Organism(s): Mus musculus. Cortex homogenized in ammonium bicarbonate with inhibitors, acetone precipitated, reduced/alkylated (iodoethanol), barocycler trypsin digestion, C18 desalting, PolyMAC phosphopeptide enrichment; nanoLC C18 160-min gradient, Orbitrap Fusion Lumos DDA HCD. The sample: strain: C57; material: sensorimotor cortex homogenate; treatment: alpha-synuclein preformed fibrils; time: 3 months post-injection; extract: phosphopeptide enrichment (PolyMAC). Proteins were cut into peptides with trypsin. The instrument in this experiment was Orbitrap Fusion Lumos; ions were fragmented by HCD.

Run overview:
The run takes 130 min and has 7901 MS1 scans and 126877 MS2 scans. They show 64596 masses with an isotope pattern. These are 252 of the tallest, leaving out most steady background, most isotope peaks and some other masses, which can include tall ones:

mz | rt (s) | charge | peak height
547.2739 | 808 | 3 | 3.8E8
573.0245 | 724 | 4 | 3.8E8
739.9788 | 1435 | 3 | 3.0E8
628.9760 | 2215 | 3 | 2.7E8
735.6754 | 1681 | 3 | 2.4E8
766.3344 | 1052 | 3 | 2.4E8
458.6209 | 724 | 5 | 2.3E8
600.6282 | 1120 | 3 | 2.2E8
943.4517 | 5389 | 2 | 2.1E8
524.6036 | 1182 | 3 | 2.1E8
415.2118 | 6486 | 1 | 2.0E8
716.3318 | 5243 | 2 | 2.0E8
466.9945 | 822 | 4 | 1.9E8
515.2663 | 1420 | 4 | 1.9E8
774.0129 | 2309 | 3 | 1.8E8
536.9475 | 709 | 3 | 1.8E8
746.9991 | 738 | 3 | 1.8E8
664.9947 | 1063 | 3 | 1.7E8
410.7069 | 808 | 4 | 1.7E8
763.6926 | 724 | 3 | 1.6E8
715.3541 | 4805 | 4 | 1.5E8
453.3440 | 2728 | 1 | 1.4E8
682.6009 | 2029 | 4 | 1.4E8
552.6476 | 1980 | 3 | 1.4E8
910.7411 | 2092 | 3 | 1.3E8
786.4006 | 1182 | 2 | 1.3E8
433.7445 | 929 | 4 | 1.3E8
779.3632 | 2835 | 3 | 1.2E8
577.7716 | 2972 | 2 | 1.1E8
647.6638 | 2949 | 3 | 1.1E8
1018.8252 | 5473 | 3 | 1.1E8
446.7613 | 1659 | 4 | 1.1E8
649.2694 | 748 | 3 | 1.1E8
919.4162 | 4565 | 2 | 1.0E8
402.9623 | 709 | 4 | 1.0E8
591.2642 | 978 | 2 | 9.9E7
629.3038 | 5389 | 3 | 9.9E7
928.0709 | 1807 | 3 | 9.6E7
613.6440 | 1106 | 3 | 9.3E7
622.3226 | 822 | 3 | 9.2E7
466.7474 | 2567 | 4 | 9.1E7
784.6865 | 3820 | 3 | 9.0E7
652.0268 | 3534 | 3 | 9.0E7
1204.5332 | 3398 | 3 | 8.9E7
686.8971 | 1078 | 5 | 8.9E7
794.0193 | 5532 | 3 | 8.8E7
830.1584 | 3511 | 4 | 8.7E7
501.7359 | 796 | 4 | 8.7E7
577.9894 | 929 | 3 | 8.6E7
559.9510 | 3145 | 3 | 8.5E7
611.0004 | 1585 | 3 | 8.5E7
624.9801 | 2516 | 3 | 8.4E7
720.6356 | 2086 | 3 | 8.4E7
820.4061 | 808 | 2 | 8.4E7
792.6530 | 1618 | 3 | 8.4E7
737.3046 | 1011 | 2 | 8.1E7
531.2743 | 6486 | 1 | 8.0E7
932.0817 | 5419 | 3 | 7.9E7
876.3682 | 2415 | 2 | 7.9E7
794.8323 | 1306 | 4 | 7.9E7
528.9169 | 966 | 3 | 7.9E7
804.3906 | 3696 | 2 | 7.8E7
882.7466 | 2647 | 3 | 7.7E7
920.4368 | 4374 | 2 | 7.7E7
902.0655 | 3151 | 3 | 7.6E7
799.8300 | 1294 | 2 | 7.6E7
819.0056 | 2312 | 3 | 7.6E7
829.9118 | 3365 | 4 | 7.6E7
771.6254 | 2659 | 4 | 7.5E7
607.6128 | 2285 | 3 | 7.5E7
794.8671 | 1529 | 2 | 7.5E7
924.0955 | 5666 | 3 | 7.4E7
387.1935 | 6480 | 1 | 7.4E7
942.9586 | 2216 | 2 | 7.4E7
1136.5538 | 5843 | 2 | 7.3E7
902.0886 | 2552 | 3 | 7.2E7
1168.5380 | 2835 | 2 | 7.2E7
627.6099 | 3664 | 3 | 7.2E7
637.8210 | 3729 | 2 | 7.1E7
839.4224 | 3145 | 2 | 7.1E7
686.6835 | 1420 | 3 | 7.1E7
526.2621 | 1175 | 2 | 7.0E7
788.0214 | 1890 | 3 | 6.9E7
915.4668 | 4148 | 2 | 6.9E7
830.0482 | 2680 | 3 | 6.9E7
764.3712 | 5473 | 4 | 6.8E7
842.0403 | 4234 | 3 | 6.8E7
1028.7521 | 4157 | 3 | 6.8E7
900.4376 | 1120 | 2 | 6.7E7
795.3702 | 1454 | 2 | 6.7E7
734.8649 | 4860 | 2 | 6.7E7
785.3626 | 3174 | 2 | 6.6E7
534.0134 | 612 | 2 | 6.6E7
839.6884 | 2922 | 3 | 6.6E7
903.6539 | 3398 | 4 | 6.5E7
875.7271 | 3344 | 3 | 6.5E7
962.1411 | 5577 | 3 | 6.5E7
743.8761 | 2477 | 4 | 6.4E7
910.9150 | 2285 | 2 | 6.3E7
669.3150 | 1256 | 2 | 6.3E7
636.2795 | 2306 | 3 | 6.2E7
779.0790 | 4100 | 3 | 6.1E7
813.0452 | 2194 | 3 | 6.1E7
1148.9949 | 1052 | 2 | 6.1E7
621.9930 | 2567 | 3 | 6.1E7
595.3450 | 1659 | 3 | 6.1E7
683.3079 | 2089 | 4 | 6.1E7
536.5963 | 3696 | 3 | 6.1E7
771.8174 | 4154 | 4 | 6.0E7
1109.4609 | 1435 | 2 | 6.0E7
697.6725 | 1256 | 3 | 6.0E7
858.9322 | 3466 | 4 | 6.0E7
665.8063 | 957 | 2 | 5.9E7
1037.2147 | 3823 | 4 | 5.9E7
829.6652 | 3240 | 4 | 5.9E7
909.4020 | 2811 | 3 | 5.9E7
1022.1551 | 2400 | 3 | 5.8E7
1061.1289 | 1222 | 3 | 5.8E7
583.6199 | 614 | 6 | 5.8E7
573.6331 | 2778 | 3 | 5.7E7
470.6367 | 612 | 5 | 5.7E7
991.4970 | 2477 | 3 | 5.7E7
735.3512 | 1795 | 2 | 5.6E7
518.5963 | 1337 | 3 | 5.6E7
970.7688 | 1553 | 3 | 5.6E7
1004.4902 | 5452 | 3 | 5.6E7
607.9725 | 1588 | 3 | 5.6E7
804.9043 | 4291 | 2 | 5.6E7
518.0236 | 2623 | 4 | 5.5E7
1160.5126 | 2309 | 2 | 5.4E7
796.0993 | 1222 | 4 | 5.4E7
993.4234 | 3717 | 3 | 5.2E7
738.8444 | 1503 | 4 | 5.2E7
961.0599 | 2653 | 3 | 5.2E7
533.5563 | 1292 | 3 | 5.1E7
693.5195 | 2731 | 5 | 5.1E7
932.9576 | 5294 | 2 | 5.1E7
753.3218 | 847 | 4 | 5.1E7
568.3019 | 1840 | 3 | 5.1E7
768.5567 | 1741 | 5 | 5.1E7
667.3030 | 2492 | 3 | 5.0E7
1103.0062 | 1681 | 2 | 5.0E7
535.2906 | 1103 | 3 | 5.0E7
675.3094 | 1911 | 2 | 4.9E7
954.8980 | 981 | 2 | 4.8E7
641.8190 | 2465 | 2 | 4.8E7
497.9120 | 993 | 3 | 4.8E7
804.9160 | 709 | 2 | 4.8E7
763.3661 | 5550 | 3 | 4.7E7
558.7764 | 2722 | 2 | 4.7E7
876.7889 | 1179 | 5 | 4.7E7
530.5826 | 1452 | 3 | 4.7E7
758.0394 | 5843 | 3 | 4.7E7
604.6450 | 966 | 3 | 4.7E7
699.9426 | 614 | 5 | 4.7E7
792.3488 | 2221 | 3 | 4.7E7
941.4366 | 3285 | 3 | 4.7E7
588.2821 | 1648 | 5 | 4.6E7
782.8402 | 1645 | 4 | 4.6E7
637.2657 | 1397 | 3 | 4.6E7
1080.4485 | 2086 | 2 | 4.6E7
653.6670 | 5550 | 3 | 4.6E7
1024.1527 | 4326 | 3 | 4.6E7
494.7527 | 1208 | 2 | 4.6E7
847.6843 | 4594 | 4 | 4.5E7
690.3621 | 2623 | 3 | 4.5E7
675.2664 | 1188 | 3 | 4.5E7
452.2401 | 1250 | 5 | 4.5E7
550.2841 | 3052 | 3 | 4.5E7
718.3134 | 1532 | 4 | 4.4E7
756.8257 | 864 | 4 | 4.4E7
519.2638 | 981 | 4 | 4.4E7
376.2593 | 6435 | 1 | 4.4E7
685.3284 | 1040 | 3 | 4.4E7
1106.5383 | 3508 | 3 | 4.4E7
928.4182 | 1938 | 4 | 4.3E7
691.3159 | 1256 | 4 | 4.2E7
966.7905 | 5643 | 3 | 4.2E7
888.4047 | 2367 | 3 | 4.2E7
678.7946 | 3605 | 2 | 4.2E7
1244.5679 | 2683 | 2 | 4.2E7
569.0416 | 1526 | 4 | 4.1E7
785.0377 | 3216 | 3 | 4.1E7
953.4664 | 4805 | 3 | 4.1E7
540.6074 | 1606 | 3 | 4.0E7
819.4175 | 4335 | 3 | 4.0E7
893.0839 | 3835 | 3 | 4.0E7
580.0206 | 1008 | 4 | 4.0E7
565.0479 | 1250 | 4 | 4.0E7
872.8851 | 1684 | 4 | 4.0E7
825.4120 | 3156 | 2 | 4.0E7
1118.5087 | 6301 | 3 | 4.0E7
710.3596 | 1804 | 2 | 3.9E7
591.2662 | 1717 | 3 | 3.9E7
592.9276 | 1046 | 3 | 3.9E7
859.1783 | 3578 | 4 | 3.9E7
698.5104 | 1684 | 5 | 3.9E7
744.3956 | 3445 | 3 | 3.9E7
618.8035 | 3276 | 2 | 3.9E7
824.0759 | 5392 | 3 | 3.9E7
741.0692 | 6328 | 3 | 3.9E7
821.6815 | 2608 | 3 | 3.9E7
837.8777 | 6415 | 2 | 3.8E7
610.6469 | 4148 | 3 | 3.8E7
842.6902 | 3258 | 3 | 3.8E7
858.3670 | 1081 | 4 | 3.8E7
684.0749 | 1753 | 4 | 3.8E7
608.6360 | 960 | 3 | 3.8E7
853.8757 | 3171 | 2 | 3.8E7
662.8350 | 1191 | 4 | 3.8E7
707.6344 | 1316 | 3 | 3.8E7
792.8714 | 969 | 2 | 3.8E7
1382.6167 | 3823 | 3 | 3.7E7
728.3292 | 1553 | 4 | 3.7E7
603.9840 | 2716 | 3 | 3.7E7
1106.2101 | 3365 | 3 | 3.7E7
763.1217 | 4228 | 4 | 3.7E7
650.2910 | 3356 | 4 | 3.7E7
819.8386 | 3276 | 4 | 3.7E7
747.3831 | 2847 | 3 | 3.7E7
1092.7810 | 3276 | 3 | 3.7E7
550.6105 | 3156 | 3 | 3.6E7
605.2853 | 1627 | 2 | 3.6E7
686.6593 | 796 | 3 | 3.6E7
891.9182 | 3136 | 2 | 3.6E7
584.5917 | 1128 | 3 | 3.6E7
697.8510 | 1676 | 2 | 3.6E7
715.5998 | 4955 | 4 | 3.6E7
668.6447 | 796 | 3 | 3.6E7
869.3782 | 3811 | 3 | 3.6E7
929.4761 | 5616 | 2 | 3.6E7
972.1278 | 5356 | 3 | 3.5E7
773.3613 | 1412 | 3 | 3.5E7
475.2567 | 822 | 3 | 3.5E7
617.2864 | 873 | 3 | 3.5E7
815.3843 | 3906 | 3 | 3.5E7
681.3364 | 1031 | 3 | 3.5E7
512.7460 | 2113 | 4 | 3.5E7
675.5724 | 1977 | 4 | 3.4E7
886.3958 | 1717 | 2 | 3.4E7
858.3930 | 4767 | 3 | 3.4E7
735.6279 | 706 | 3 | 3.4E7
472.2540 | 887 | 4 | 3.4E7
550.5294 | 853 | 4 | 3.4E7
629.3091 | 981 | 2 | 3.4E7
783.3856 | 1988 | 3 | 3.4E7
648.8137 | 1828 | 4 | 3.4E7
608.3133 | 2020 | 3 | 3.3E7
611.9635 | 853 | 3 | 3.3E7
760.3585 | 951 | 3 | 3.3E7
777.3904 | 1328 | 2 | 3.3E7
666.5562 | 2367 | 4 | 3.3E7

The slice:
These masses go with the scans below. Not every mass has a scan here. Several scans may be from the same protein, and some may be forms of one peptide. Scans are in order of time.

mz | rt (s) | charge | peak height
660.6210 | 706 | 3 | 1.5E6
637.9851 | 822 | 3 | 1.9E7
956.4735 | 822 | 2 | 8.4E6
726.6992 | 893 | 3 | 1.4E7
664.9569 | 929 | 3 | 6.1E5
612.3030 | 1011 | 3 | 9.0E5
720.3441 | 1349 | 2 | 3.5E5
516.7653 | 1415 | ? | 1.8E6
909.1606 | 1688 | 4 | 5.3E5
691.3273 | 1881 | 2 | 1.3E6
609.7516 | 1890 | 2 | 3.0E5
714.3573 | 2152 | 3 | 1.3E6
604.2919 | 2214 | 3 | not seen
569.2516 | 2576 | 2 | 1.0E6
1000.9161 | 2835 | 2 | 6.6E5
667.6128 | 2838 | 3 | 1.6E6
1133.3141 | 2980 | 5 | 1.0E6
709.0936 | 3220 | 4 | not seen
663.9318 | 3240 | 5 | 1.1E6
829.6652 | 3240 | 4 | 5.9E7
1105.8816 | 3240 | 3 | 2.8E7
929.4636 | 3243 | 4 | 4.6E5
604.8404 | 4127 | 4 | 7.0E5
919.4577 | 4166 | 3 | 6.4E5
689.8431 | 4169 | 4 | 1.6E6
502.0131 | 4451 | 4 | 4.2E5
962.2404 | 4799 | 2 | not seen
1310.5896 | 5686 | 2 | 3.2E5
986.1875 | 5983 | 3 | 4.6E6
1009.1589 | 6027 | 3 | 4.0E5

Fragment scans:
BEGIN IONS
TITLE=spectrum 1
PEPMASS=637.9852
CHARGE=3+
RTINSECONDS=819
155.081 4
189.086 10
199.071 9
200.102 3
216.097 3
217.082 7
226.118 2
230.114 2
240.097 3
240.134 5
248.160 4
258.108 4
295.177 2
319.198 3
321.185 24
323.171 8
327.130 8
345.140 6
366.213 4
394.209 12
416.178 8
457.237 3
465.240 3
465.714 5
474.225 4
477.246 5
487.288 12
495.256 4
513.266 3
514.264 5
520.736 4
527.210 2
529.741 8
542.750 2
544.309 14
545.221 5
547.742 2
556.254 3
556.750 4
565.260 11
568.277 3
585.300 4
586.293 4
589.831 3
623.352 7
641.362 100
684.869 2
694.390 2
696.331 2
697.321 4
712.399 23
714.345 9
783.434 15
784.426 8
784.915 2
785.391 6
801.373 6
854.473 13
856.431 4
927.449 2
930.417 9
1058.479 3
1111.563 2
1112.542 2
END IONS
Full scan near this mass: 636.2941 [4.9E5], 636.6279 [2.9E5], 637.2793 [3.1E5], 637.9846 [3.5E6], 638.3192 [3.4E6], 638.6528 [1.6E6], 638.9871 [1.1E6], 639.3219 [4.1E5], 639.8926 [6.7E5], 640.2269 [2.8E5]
Ranking: {"DTQAEKQEQAAAPGPAATK": "99%"}
Protein: Cell cycle exit and neuronal differentiation protein 1 (Cend1, Q9JKC6)
Peak labels: y2 248.160, y3 319.198, y5 487.288, y6 544.309, y7 641.362, y7++ 321.185, y8 712.399, y9 783.434, y10 854.473, b2 217.082, b3 345.140, b4 416.178, b5 545.221, b7 801.373, b8 930.417, b8++ 465.714, b9 1058.479, b9++ 529.741, b10++ 565.260, y7-H2O 623.352, y8-H2O 694.390, b2-H2O 199.071, b3-H2O 327.130, b5-H2O 527.210, b9-H2O++ 520.736, b10-H2O++ 556.254, b10-NH3++ 556.750, a2 189.086, int PG 155.081, int QA 200.102, int APG 226.118, int TQ 230.114, int QE-H2O 240.097, int AAP 240.134, int QE 258.108, int APGP 323.171, int PGPAA 394.209, int PGPAAT 495.256, int KQEQ 514.264

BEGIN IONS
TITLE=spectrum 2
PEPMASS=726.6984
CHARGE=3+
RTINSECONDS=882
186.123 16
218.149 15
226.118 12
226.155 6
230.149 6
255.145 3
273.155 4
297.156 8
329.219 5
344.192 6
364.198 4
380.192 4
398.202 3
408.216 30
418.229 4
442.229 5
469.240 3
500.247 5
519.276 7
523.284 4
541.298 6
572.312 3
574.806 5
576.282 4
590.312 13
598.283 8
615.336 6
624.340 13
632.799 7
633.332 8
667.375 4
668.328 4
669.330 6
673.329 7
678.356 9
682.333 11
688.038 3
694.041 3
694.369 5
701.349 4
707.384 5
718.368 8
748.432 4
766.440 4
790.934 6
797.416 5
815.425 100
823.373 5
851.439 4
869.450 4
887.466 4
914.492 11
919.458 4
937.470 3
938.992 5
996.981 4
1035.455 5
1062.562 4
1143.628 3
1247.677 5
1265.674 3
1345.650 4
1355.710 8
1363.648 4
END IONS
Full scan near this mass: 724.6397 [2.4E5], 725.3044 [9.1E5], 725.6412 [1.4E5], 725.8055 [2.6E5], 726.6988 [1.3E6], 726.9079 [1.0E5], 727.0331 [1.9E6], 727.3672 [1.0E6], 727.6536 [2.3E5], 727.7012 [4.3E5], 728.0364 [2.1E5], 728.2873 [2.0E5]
Ranking: {"GKSASS(ph)PKPDTKVPQATAEAK": "75%", "GKSAS(ph)SPKPDTKVPQATAEAK": "20%"}
Protein: Cell cycle exit and neuronal differentiation protein 1 (Cend1, Q9JKC6)
Peak labels (best match): y2 218.149, y4 418.229, y5 519.276, y6 590.312, y7 718.368, y8 815.425, y8++ 408.216, y9 914.492, y11 1143.628, y13 1355.710, y13++ 678.356, y15++ 790.934, y19++ 996.981, b2 186.123, b3 273.155, b4 344.192, b8 823.373, b10 1035.455, b12++ 632.799, b13 1363.648, b13++ 682.333, y7-NH3 701.349, y8-H2O 797.416, b3-H2O 255.145, b6-H3PO4 500.247, b10-H3PO4 937.470, b10-H3PO4++ 469.240, b13-H3PO4 1265.674, b13-H2O 1345.650, b13-H2O++ 673.329, precursor-H3PO4+++ 694.041, int PQ 226.118, int PK 226.155, int TK 230.149, int PQA 297.156, int TKV 329.219, int PQAT 398.202, int KPDT 442.229, int PDTKV 541.298, int PQATAE 598.283, int PKPDTK 667.375

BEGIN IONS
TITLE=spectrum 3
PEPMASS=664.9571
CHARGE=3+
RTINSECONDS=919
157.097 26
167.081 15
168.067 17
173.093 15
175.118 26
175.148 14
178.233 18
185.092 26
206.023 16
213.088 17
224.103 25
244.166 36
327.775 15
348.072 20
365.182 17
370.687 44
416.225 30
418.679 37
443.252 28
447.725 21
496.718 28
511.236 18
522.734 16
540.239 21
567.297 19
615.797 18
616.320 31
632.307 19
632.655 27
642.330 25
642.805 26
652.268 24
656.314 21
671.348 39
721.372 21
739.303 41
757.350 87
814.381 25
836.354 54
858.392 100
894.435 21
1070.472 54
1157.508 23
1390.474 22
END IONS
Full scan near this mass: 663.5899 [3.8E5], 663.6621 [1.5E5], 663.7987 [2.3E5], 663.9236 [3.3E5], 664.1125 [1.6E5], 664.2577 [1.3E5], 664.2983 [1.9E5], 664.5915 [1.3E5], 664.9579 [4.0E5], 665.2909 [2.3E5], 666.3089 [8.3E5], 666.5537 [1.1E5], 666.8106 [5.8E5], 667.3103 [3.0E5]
Ranking: {"TASRPEDTPDSPSGPSS(ph)PK": "90%", "TASRPEDTPDSPSGPS(ph)SPK": "10%"}
Protein: F-actin-uncapping protein LRRC16A (Carmil1, Q6EDY6)
Peak labels (best match): y2 244.166, y6 652.268, y7 739.303, y8 836.354, y8++ 418.679, b2 173.093, b4 416.225, b6 642.330, b7 757.350, b8 858.392, b10 1070.472, b11 1157.508, y3-H3PO4++ 157.097, precursor-H3PO4+++ 632.307, int SP-H2O 167.081, int SP 185.092, int PD 213.088

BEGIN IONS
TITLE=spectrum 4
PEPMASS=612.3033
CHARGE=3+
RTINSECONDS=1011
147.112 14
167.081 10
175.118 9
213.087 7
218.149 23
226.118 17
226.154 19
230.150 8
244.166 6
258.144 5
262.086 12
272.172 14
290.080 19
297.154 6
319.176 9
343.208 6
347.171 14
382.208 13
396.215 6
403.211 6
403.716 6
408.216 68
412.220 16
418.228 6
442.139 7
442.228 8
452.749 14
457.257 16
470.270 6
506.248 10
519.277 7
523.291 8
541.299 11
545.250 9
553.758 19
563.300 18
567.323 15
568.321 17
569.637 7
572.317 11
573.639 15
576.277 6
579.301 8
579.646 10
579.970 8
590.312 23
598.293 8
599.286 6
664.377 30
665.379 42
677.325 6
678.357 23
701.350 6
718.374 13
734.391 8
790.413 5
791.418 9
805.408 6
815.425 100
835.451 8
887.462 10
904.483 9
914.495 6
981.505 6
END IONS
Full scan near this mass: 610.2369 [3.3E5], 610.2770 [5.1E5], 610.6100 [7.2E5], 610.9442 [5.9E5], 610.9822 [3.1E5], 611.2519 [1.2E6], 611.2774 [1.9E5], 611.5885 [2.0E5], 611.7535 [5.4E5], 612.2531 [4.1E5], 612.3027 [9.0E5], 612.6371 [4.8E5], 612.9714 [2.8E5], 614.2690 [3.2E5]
Ranking: {"SS(ph)PKPDTKVPQATAEAK": "55%", "S(ph)SPKPDTKVPQATAEAK": "40%"}
Protein: Cell cycle exit and neuronal differentiation protein 1 (Cend1, Q9JKC6)
Peak labels (best match): y1 147.112, y2 218.149, y4 418.228, y5 519.277, y6 590.312, y7 718.374, y8 815.425, y8++ 408.216, y9 914.495, y11++ 572.317, y13++ 678.357, y7-NH3 701.350, b4-H3PO4 382.208, b8-H3PO4++ 412.220, precursor-H3PO4+++ 579.646, int PQA 297.154, int KPDT 442.228, int PDTKV 541.299

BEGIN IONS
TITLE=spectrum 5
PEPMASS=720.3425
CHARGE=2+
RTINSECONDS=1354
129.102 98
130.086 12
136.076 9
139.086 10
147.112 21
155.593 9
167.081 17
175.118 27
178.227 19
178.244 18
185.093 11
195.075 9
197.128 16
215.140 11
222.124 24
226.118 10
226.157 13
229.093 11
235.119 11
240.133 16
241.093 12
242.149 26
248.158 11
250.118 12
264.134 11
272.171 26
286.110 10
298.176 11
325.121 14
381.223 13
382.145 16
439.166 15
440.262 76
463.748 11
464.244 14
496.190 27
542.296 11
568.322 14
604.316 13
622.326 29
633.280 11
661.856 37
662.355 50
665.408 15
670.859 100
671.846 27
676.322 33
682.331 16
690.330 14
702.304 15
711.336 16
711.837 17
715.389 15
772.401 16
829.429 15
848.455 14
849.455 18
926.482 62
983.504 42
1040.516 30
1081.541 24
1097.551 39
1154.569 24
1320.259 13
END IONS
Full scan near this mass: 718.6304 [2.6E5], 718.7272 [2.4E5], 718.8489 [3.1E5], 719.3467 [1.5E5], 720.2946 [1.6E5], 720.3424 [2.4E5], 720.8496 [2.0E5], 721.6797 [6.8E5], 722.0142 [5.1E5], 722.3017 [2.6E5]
Ranking: {"GGGGGGGGGPGGFQPAPR": "99%"}
Protein: Transcriptional regulator protein Pur-beta (Purb, O35295)
Peak labels: y1 175.118, y2 272.171, y4 440.262, y5 568.322, y6 715.389, y7 772.401, y8 829.429, y9 926.482, y9++ 463.748, y10 983.504, y11 1040.516, y12 1097.551, y13 1154.569, b4 229.093, b5 286.110, b6-H2O 325.121, b7-H2O 382.145, b8-H2O 439.166, b9-H2O 496.190, precursor-H2O++ 711.336, precursor-NH3++ 711.837

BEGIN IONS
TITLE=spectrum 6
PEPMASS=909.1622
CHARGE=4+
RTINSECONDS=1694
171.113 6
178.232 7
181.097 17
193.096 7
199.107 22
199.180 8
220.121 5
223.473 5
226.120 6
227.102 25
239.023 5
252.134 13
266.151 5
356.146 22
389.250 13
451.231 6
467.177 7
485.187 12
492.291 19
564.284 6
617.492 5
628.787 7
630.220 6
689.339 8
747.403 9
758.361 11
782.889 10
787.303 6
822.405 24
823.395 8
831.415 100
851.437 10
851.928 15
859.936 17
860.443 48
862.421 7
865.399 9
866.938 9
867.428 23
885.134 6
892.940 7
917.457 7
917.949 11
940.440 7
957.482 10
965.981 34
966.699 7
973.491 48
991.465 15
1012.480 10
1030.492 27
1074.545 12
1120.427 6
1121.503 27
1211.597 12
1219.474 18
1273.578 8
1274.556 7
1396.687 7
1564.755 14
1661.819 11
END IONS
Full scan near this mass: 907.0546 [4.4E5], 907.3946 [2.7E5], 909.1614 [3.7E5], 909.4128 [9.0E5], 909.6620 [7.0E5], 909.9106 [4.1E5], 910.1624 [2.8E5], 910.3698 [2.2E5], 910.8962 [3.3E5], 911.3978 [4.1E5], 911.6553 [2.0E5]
Ranking: {"LLQHPS(ph)TC(cam)SDPEEEPTAPPAGQHTPETQEGGKK": "35%", "LLQHPSTC(cam)S(ph)DPEEEPTAPPAGQHTPETQEGGKK": "30%", "LLQHPST(ph)C(cam)SDPEEEPTAPPAGQHTPETQEGGKK": "20%"}
Protein: Tyrosine-protein kinase ABL2 (Abl2, Q4JIM5)
Peak labels (best match): y4 389.250, y7 747.403, y9 973.491, y10 1074.545, y11 1211.597, y13 1396.687, y15 1564.755, y15++ 782.889, y16 1661.819, y16++ 831.415, y17++ 866.938, y18++ 917.457, y19++ 965.981, y20++ 1030.492, b4 492.291, b10 1219.474, y16-H2O++ 822.405, y19-NH3++ 957.482, b10-H3PO4 1121.503, a2 199.180, int PT-CO 171.113, int PT-H2O 181.097, int PT 199.107, int PAG 226.120, int PE 227.102, int APP 266.151, int PEE 356.146, int PPAGQ 451.231, int PEEE 485.187

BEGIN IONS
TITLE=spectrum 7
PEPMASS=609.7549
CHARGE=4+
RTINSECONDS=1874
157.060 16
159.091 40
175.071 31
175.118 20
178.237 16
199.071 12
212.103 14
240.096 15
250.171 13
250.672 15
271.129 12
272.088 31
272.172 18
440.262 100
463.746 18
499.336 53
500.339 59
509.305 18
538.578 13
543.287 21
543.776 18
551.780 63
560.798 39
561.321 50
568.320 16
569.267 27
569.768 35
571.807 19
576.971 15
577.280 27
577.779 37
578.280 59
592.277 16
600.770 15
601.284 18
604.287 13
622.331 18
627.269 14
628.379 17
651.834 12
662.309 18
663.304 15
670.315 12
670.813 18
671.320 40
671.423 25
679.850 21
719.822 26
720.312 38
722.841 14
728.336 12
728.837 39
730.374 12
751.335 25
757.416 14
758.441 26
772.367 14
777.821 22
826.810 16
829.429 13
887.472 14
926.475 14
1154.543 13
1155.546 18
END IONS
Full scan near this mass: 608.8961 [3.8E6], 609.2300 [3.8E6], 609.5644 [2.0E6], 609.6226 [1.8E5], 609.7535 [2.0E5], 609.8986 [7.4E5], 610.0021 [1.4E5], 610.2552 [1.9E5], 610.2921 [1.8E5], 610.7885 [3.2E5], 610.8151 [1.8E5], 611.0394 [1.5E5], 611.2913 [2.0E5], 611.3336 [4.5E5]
Against scan 5, the neutral mass is about 996.32 Da heavier. Recurring here: that scan's y1, y2, y4, y5, y8, y9 and y9++.
Ranking: {"(ac)-ADGDS(ph)GSERGGGGGGGGGPGGFQPAPR": "60%", "(ac)-ADGDSGS(ph)ERGGGGGGGGGPGGFQPAPR": "30%"}
Protein: Transcriptional regulator protein Pur-beta (Purb, O35295)
Peak labels (best match): y1 175.118, y2 272.172, y4 440.262, y5 568.320, y8 829.429, y9 926.475, y9++ 463.746

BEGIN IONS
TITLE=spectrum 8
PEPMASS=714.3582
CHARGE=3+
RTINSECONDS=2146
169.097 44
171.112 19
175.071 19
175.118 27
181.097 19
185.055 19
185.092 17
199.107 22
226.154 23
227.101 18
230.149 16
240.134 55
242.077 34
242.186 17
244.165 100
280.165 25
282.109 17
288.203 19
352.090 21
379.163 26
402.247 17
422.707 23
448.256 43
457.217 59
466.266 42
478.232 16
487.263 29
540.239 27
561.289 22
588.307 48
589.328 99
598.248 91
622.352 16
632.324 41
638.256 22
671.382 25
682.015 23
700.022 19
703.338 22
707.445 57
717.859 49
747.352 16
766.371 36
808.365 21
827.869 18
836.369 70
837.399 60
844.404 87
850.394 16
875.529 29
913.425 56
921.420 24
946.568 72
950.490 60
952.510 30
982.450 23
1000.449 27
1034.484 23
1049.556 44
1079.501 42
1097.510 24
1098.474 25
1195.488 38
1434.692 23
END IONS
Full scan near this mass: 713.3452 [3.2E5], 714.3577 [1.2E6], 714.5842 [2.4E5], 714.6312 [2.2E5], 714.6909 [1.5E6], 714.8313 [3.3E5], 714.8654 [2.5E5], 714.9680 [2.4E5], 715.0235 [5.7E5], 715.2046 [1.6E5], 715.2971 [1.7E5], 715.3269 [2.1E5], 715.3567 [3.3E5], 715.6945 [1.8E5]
Ranking: {"LKPAPTVPAAPSS(ph)PDATSEPK": "98%"}
Protein: Cell cycle exit and neuronal differentiation protein 1 (Cend1, Q9JKC6)
Peak labels: y2 244.165, y5 561.289, y6 632.324, y7 747.352, y8 844.404, y8++ 422.707, y11 1195.488, y11++ 598.248, b2 242.186, b7 707.445, b9 875.529, b10 946.568, y2-H2O 226.154, y9-H3PO4 913.425, y9-H3PO4++ 457.217, y10-H3PO4 1000.449, y11-H3PO4 1097.510, int PAA 240.134, int PSS(ph) 352.090, int PAPTV 466.266

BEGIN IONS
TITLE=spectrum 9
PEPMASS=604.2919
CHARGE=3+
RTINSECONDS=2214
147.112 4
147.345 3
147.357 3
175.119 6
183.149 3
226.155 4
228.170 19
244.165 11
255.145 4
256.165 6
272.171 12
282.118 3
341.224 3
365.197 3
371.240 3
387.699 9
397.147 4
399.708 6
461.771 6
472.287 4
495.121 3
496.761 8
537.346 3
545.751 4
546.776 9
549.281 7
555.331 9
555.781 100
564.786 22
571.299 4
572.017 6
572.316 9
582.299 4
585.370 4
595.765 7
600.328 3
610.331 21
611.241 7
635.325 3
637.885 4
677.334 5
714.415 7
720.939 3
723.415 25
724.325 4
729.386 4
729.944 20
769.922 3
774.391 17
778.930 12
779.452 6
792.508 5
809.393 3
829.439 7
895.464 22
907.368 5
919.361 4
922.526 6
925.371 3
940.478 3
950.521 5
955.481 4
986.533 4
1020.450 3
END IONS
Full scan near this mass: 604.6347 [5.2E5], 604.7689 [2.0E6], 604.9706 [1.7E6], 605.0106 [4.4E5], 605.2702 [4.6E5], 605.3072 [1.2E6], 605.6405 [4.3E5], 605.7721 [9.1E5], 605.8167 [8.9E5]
Ranking: {"HPRT(ph)LQPGDGEASIPR": "90%"}
Protein: Multiple epidermal growth factor-like domains protein 8 (Megf8, P60882)
Peak labels: y1 175.119, y2 272.171, y4 472.287, y7 729.386, y7++ 365.197, y2-NH3 255.145

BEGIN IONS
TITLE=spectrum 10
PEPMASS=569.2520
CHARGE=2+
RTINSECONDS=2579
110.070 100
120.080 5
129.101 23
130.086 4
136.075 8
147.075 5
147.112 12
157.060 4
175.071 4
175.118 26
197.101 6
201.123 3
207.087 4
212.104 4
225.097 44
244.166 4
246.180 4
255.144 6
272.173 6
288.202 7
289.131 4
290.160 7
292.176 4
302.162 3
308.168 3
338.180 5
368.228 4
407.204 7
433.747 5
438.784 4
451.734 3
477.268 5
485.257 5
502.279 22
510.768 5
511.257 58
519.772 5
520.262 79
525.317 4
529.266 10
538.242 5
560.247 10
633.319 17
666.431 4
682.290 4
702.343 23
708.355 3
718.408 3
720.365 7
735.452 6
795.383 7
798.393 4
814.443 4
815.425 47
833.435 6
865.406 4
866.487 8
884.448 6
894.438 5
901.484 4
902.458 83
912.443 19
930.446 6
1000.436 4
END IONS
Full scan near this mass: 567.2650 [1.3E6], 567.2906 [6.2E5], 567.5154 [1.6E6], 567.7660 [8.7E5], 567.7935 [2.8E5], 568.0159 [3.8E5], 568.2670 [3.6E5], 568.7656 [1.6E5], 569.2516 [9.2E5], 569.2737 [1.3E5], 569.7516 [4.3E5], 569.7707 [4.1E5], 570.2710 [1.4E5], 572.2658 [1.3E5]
Ranking: {"HSIS(ph)MPVMR": "99%"}
Protein: Tumor protein D54 (Tpd52l2, Q9CYZ2)
Peak labels: y1 175.118, y4 502.279, y5 633.319, y8 1000.436, b2 225.097, b3 338.180, y2-NH3 289.131, y4-NH3 485.257, y6-H3PO4 702.343, y7-H3PO4 815.425, y8-H3PO4 902.458, y8-H3PO4++ 451.734, b2-H2O 207.087, b4-H3PO4 407.204, b5-H3PO4 538.242, b8-H3PO4 865.406, a2 197.101, precursor-H3PO4++ 520.262, precursor-H2O++ 560.247, int SI 201.123, imm. H 110.070

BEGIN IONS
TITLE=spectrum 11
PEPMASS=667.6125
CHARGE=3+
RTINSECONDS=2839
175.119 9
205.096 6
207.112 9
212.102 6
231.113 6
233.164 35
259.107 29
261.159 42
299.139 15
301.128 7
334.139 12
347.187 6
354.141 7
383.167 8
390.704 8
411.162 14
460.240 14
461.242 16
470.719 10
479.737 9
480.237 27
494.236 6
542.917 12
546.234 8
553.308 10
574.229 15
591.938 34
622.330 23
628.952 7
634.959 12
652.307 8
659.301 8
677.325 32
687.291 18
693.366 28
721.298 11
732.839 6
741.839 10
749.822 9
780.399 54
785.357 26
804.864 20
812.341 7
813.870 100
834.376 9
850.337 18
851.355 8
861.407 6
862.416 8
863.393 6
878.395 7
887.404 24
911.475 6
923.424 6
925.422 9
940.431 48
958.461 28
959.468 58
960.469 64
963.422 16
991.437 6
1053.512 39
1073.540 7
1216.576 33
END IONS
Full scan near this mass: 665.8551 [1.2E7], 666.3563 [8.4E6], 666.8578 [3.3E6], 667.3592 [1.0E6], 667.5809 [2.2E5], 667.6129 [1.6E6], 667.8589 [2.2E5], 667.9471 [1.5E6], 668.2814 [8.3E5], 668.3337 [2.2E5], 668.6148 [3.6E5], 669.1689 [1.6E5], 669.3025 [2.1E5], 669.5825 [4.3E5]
Ranking: {"(ac)-SFGSEHYLC(cam)SAS(ph)SYRK": "90%", "(ac)-SFGSEHYLC(cam)SASS(ph)YRK": "5%"}
Protein: Alpha-internexin (Ina, P46660)
Peak labels (best match): y4 553.308, b3 334.139, b7 850.337, b8 963.422, y5-H3PO4 622.330, y6-H3PO4 693.366, y6-H3PO4++ 347.187, y7-H3PO4 780.399, y7-H3PO4++ 390.704, y8-H3PO4 940.431, y8-H3PO4++ 470.719, y9-H3PO4 1053.512, y10-H3PO4 1216.576, y11-H3PO4++ 677.325, y12-H3PO4++ 741.839, y13-H3PO4++ 785.357, y14-H3PO4++ 813.870, y15-H3PO4++ 887.404, b2-H2O 259.107, precursor-H3PO4+++ 634.959, int FG 205.096, int HY 301.128, int SEH 354.141, int GSEH 411.162

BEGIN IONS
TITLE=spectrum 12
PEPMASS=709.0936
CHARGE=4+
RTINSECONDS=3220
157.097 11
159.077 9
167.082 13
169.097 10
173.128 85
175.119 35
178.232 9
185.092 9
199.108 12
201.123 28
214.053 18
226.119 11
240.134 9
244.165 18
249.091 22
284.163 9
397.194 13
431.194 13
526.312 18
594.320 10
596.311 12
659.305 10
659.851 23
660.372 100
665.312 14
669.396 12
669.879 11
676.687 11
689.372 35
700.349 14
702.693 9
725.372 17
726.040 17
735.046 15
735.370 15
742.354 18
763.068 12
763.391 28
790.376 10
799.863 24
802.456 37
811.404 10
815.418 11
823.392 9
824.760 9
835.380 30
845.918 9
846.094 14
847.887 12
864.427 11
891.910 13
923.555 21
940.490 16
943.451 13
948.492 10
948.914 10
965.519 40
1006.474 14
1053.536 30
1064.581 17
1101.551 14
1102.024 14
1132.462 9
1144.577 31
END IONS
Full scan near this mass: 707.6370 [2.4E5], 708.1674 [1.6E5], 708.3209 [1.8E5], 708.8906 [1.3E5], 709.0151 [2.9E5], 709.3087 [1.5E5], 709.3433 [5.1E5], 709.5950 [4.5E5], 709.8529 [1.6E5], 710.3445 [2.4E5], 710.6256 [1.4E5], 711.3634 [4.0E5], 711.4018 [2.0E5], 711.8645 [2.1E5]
Ranking: {"TVTM(ox)IS(ph)PEDEQKGEKVYLYTHLR": "70%", "TVT(ph)M(ox)ISPEDEQKGEKVYLYTHLR": "20%"}
Protein: Uncharacterized protein KIAA0513 (Kiaa0513, Q8R0A7)
Peak labels (best match): y1 175.119, y4 526.312, y5 689.372, y6 802.456, y7 965.519, y8 1064.581, b2 201.123, y7-NH3 948.492, b3-H2O 284.163, b4-H2O 431.194, a2 173.128

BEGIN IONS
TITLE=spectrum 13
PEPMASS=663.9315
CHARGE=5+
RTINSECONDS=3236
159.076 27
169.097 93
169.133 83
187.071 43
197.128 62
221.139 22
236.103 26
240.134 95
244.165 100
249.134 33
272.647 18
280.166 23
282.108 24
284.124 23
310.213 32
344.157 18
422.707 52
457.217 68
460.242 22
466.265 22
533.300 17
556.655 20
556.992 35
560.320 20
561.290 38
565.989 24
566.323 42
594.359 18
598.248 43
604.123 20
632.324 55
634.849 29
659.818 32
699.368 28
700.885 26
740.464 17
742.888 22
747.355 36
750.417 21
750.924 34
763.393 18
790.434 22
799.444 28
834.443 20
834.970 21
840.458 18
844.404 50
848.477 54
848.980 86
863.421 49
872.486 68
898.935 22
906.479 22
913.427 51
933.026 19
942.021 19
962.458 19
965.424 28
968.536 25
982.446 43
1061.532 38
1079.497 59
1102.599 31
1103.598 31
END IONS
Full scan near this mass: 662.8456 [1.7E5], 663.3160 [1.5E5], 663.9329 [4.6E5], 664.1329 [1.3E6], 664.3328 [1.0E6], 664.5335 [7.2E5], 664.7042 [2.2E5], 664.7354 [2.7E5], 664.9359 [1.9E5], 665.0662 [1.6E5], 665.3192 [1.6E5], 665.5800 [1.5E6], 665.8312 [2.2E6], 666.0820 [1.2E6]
Against scan 8, this peptide measures about 1174.57 Da heavier. The peaks in common include that scan's y2, y5, y6, y7, y8, y8++ and y11++.
Ranking: {"ADPVLLNNHSNLKPAPTVPAAPSS(ph)PDATSEPK": "85%"}
Protein: Cell cycle exit and neuronal differentiation protein 1 (Cend1, Q9JKC6)
Peak labels: y2 244.165, y4 460.242, y5 561.290, y6 632.324, y7 747.355, y8 844.404, y8++ 422.707, y11++ 598.248, b2 187.071, b3 284.124, b10 1061.532, y9-H3PO4 913.427, y9-H3PO4++ 457.217, a2 159.076, int PAA 240.134, int PVL 310.213, int PAPTV 466.265

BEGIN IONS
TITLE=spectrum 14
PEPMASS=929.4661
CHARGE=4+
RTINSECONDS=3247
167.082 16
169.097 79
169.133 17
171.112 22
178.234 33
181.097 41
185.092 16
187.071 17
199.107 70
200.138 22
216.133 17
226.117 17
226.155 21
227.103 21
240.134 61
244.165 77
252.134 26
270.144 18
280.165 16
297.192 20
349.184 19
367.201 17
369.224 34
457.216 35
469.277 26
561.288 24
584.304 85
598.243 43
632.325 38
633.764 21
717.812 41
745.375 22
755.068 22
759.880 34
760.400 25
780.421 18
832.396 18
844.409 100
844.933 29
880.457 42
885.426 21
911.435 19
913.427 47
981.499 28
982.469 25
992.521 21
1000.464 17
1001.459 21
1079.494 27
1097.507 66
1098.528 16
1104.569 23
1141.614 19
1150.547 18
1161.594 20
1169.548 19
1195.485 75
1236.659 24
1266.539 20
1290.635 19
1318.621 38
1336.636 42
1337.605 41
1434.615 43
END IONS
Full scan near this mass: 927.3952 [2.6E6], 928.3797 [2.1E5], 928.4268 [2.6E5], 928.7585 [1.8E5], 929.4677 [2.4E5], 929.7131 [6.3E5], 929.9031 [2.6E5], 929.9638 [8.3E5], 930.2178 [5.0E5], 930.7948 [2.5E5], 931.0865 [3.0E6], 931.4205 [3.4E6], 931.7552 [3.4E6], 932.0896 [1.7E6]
Ranking: {"TPAKADPVLLNNHSNLKPAPTVPAAPSS(ph)PDATSEPK via the M+2 peak": "75%"}
Protein: Cell cycle exit and neuronal differentiation protein 1 (Cend1, Q9JKC6), if the peptide is right
Peak labels: y2 244.165, y5 561.288, y6 632.325, y8 844.409, y11 1195.485, y11++ 598.243, y12 1266.539, y12++ 633.764, y14 1434.615, y14++ 717.812, b2 199.107, b3 270.144, b5 469.277, b6 584.304, b8 780.421, y2-H2O 226.155, y9-H3PO4 913.427, y9-H3PO4++ 457.216, y10-H3PO4 1000.464, y11-H3PO4 1097.507, y14-H3PO4 1336.636, b2-H2O 181.097, b3-H2O 252.134, a2 171.112, int PS-H2O 167.082, int PA 169.097, int PS 185.092, int AD 187.071, int AK 200.138, int EP 227.103, int PAA 240.134, int PAK 297.192, y10-H3PO4 M+1 1001.459

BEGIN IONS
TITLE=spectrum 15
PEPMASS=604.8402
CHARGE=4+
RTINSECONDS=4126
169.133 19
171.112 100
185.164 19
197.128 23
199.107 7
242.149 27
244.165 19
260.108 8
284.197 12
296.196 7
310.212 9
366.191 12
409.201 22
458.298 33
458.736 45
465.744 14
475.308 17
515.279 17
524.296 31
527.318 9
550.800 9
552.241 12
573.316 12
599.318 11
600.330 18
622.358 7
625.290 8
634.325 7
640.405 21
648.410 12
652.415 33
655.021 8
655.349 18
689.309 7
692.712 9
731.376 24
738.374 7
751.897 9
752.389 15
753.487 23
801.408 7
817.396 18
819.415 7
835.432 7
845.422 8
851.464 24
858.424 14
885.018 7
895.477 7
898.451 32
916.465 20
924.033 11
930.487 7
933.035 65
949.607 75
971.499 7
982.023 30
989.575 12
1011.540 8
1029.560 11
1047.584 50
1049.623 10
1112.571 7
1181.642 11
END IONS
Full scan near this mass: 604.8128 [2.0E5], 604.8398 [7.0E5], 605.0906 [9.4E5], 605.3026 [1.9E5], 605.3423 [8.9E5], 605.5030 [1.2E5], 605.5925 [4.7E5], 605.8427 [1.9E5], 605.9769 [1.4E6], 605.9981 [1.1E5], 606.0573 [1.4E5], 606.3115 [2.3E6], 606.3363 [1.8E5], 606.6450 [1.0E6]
Ranking: {"AVAVLPTTHN(deam)HKVPVLIS(ph)PTLK": "90%"}
Protein: Tyrosine-protein kinase ABL2 (Abl2, Q4JIM5)
Peak labels: y4 458.298, y5 625.290, y6 738.374, y7 851.464, y9 1047.584, y9++ 524.296, y17++ 982.023, y17+++ 655.021, y18+++ 692.712, b2 171.112, b3 242.149, y5-H3PO4 527.318, y6-H3PO4 640.405, y7-H3PO4 753.487, y9-H3PO4 949.607, y9-H3PO4++ 475.308, y17-H3PO4++ 933.035, y18-H3PO4++ 989.575, precursor-H2O++++ 600.330, int VP-CO 169.133, int VP 197.128, int PT 199.107, int AVL 284.197, int VPV 296.196, int VLP 310.212, int PTTHN(deam) 552.241

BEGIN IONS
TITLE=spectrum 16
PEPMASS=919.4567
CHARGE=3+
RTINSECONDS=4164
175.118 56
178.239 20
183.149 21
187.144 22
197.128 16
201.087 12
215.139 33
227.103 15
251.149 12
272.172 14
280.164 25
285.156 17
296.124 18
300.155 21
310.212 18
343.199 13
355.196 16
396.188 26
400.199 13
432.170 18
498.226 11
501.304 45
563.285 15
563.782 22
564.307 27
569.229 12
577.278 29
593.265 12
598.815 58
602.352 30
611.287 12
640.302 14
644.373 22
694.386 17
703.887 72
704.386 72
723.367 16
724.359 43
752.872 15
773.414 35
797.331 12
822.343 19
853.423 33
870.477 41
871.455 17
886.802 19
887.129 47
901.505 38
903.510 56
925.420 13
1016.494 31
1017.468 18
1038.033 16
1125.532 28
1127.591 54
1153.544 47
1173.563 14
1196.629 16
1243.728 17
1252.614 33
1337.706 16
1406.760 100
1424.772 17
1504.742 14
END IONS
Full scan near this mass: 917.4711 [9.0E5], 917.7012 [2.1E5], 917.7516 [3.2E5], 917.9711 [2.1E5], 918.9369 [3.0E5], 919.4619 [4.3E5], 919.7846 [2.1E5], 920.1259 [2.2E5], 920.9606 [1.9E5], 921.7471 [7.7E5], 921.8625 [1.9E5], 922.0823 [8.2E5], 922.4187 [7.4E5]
Ranking: {"LTIQEHMYHVPLS(ph)PEKEQLLDR": "99%"}
Protein: Family with sequence similarity 171, member A1 (Fam171a1, A2ATK9)
Peak labels: y1 175.118, y5 644.373, y6 773.414, y7 901.505, y9++ 564.307, y12 1504.742, y12++ 752.872, b2 215.139, b7 853.423, b8 1016.494, b9 1153.544, b9++ 577.278, b10 1252.614, y10-H3PO4 1196.629, y10-H3PO4++ 598.815, y12-H3PO4 1406.760, y12-H3PO4++ 703.887, b2-H2O 197.128, b3-H2O 310.212, b12-NH3++ 723.367, a2 187.144, precursor-H3PO4+++ 886.802, int PE 227.103, int TIQ 343.199, int PEK 355.196, int YHV 400.199, int HMY 432.170, int HMYH 569.229, y12-H3PO4++ M+1 704.386, precursor-H3PO4+++ M+1 887.129

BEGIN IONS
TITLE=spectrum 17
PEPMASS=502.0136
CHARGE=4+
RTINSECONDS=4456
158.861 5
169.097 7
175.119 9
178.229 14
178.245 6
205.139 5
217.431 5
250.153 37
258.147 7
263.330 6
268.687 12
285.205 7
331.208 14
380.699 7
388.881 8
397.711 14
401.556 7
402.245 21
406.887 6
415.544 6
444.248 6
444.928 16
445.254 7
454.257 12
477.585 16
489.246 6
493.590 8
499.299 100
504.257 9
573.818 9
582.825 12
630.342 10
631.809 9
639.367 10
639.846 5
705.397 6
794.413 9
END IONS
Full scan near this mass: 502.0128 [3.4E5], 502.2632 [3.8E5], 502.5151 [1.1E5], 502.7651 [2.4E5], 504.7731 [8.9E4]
Ranking: {"RKPS(ph)LDDLKELMPAVGR": "99%"}
Protein: Probable E3 ubiquitin-protein ligase HERC4 (Herc4, Q6PAV2)
Peak labels: y1 175.119, y3 331.208, y4 402.245, y5 499.299, y5++ 250.153, y6 630.342, b2 285.205, b10++ 631.809, b7-H3PO4 794.413, b7-H3PO4++ 397.711, b8-H3PO4++ 454.257, b10-H3PO4++ 582.825, b11-H3PO4++ 639.367, int PA 169.097

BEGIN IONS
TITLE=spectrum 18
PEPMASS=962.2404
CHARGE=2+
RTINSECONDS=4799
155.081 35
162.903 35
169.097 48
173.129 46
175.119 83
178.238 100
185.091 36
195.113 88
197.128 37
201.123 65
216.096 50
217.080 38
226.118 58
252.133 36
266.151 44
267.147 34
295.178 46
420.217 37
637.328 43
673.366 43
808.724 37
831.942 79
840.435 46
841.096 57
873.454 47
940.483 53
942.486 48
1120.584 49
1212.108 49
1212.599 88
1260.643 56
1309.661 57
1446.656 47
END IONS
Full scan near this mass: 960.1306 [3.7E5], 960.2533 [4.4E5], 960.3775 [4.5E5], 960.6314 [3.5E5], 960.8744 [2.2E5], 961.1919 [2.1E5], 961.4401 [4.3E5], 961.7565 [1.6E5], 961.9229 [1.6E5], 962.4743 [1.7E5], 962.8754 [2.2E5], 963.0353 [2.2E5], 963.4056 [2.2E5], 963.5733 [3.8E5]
Ranking: unknown

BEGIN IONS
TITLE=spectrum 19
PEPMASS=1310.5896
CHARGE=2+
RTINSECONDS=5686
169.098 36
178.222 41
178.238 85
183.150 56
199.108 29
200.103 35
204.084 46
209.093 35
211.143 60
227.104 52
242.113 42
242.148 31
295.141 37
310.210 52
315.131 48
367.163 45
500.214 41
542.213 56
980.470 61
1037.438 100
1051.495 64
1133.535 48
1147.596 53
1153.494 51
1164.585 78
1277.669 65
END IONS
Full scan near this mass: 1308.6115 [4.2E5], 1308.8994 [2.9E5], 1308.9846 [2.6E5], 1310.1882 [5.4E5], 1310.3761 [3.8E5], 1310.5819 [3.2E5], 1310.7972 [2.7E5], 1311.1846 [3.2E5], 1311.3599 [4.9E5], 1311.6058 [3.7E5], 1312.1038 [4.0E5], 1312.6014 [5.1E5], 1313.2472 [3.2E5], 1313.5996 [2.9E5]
Ranking: no peptide assigned

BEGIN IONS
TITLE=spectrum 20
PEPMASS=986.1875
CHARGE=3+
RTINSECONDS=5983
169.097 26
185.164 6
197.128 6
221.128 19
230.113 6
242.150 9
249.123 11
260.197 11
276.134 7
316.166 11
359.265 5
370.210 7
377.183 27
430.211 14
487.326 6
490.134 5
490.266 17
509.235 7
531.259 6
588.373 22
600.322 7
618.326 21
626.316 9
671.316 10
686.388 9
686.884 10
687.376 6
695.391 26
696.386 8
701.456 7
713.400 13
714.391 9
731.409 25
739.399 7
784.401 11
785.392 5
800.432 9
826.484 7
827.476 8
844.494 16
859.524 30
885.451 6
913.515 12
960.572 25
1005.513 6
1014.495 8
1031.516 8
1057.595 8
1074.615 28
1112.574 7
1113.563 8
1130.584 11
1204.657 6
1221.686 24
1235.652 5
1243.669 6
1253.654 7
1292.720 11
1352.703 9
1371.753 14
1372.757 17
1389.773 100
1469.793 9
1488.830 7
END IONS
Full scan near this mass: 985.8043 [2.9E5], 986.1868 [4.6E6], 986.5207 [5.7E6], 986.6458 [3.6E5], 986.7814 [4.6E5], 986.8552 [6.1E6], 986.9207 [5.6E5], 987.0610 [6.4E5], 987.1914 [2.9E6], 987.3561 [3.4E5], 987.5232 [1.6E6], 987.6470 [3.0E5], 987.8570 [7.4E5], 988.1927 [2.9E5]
Ranking: {"TFQLQLLS(ph)PSSSVVPAFNTGTITQVIK": "40%", "TFQLQLLSPSSS(ph)VVPAFNTGTITQVIK": "20%", "TFQLQLLSPS(ph)SSVVPAFNTGTITQVIK": "20%", "TFQLQLLSPSS(ph)SVVPAFNTGTITQVIK": "20%"}
Protein: AP-1 complex subunit gamma-1 (Ap1g1, P22892)
Peak labels (best match): y2 260.197, y3 359.265, y4 487.326, y5 588.373, y6 701.456, y8 859.524, y9 960.572, y10 1074.615, y11 1221.686, y12 1292.720, y13 1389.773, y13++ 695.391, y14 1488.830, b2 249.123, b3 377.183, b4 490.266, b5 618.326, b6 731.409, b7 844.494, y10-NH3 1057.595, y11-NH3 1204.657, y13-H2O 1371.753, y13-NH3 1372.757, y13-H2O++ 686.388, y13-NH3++ 686.884, b6-H2O 713.400, b7-H2O 826.484, b8-H3PO4 913.515, b14-H3PO4 1469.793, a2 221.128, int PA 169.097, int VP 197.128, int TQ 230.113, int QL 242.150, int FQ 276.134, int PAF 316.166, int QLQ 370.210, int PAFN 430.211, int PAFNT 531.259

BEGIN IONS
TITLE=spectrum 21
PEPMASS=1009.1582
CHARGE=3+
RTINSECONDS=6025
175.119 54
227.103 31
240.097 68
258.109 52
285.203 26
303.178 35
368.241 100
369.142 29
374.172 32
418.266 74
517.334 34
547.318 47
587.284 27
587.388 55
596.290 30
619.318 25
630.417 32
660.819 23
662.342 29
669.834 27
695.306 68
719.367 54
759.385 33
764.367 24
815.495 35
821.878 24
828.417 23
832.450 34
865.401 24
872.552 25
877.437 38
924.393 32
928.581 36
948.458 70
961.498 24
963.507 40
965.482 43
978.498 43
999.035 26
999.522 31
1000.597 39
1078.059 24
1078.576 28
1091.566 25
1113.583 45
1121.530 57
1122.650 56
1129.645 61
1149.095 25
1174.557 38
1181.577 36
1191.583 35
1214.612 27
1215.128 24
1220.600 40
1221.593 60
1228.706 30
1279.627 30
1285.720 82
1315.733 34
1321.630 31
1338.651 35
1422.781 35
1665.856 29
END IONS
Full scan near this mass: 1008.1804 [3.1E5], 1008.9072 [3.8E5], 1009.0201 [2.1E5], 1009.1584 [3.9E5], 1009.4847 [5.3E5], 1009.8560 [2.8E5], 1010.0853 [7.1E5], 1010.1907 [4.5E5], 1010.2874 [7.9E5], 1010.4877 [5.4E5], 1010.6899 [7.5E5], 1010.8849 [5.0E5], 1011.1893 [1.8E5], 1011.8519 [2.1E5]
Ranking: {"VLC(cam)SPVESEYISAEQIVC(cam)EIGDASTLR": "90%"}
Protein: Plexin-A1 (Plxna1, P70206)
Peak labels: y1 175.119, y5 547.318, y6 662.342, y7 719.367, y8 832.450, y9 961.498, y10 1121.530, y11 1220.600
Probable second peptide in the scan: QFAPIHAEAPEFIEMSVEQEILVTGIK/3 at m/z 1009.52, with y4 418.266, y5 517.334, y6 630.417, b9 965.482, y9 1000.597, y10 1129.645, b11 1191.583, y11 1228.706, b12 1338.651

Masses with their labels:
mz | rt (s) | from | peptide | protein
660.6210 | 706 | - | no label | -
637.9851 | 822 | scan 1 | DTQAEKQEQAAAPGPAATK | Cend1
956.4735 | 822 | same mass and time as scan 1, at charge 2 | DTQAEKQEQAAAPGPAATK | Cend1
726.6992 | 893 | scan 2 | GKSASS(ph)PKPDTKVPQATAEAK (site uncertain) | Cend1
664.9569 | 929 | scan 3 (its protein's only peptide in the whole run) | TASRPEDTPDSPSGPSS(ph)PK (site uncertain) | Carmil1 (rests on one peptide)
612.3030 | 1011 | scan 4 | SS(ph)PKPDTKVPQATAEAK (site uncertain) | Cend1
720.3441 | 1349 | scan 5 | GGGGGGGGGPGGFQPAPR | Purb
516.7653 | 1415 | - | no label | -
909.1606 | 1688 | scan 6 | LLQHPS(ph)TC(cam)SDPEEEPTAPPAGQHTPETQEGGKK (site uncertain) | Abl2
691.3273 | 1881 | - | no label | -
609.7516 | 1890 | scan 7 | (ac)-ADGDS(ph)GSERGGGGGGGGGPGGFQPAPR (site uncertain) | Purb
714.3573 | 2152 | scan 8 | LKPAPTVPAAPSS(ph)PDATSEPK | Cend1
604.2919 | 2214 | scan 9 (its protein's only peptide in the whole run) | HPRT(ph)LQPGDGEASIPR | Megf8 (rests on one peptide)
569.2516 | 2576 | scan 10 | HSIS(ph)MPVMR | Tpd52l2
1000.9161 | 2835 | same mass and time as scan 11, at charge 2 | (ac)-SFGSEHYLC(cam)SAS(ph)SYRK (site uncertain) | Ina
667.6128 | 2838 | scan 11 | (ac)-SFGSEHYLC(cam)SAS(ph)SYRK (site uncertain) | Ina
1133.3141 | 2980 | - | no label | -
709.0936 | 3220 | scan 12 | TVTM(ox)IS(ph)PEDEQKGEKVYLYTHLR (site uncertain) | Kiaa0513
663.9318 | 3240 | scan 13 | ADPVLLNNHSNLKPAPTVPAAPSS(ph)PDATSEPK | Cend1
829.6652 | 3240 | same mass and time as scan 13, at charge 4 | ADPVLLNNHSNLKPAPTVPAAPSS(ph)PDATSEPK | Cend1
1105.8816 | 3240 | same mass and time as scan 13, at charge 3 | ADPVLLNNHSNLKPAPTVPAAPSS(ph)PDATSEPK | Cend1
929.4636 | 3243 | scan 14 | TPAKADPVLLNNHSNLKPAPTVPAAPSS(ph)PDATSEPK via the M+2 peak (uncertain) | Cend1, if the peptide is right
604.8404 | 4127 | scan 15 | AVAVLPTTHN(deam)HKVPVLIS(ph)PTLK | Abl2
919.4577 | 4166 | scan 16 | LTIQEHMYHVPLS(ph)PEKEQLLDR | Fam171a1
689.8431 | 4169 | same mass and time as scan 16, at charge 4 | LTIQEHMYHVPLS(ph)PEKEQLLDR | Fam171a1
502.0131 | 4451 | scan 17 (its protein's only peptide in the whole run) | RKPS(ph)LDDLKELMPAVGR | Herc4 (rests on one peptide)
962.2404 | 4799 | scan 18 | no label | -
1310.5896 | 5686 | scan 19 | no label | -
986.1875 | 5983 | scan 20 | TFQLQLLS(ph)PSSSVVPAFNTGTITQVIK (site uncertain) | Ap1g1
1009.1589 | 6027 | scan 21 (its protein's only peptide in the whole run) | VLC(cam)SPVESEYISAEQIVC(cam)EIGDASTLR | Plxna1 (rests on one peptide)

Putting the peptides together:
- Scans 1, 2, 4, 8 and 13: 5 peptides of Cell cycle exit and neuronal differentiation protein 1 (Cend1, Q9JKC6). These scans cover residues 5-25, 43-61 and 67-98 of its 149 residues. Scan 14 may belong here too.
- Scans 5 and 7: 2 peptides of Transcriptional regulator protein Pur-beta (Purb, O35295). These scans cover residues 2-28 of its 324 residues.
- Scans 6 and 15: 2 peptides of Tyrosine-protein kinase ABL2 (Abl2, Q4JIM5). These scans cover residues 919-940 and 992-1024 of its 1182 residues.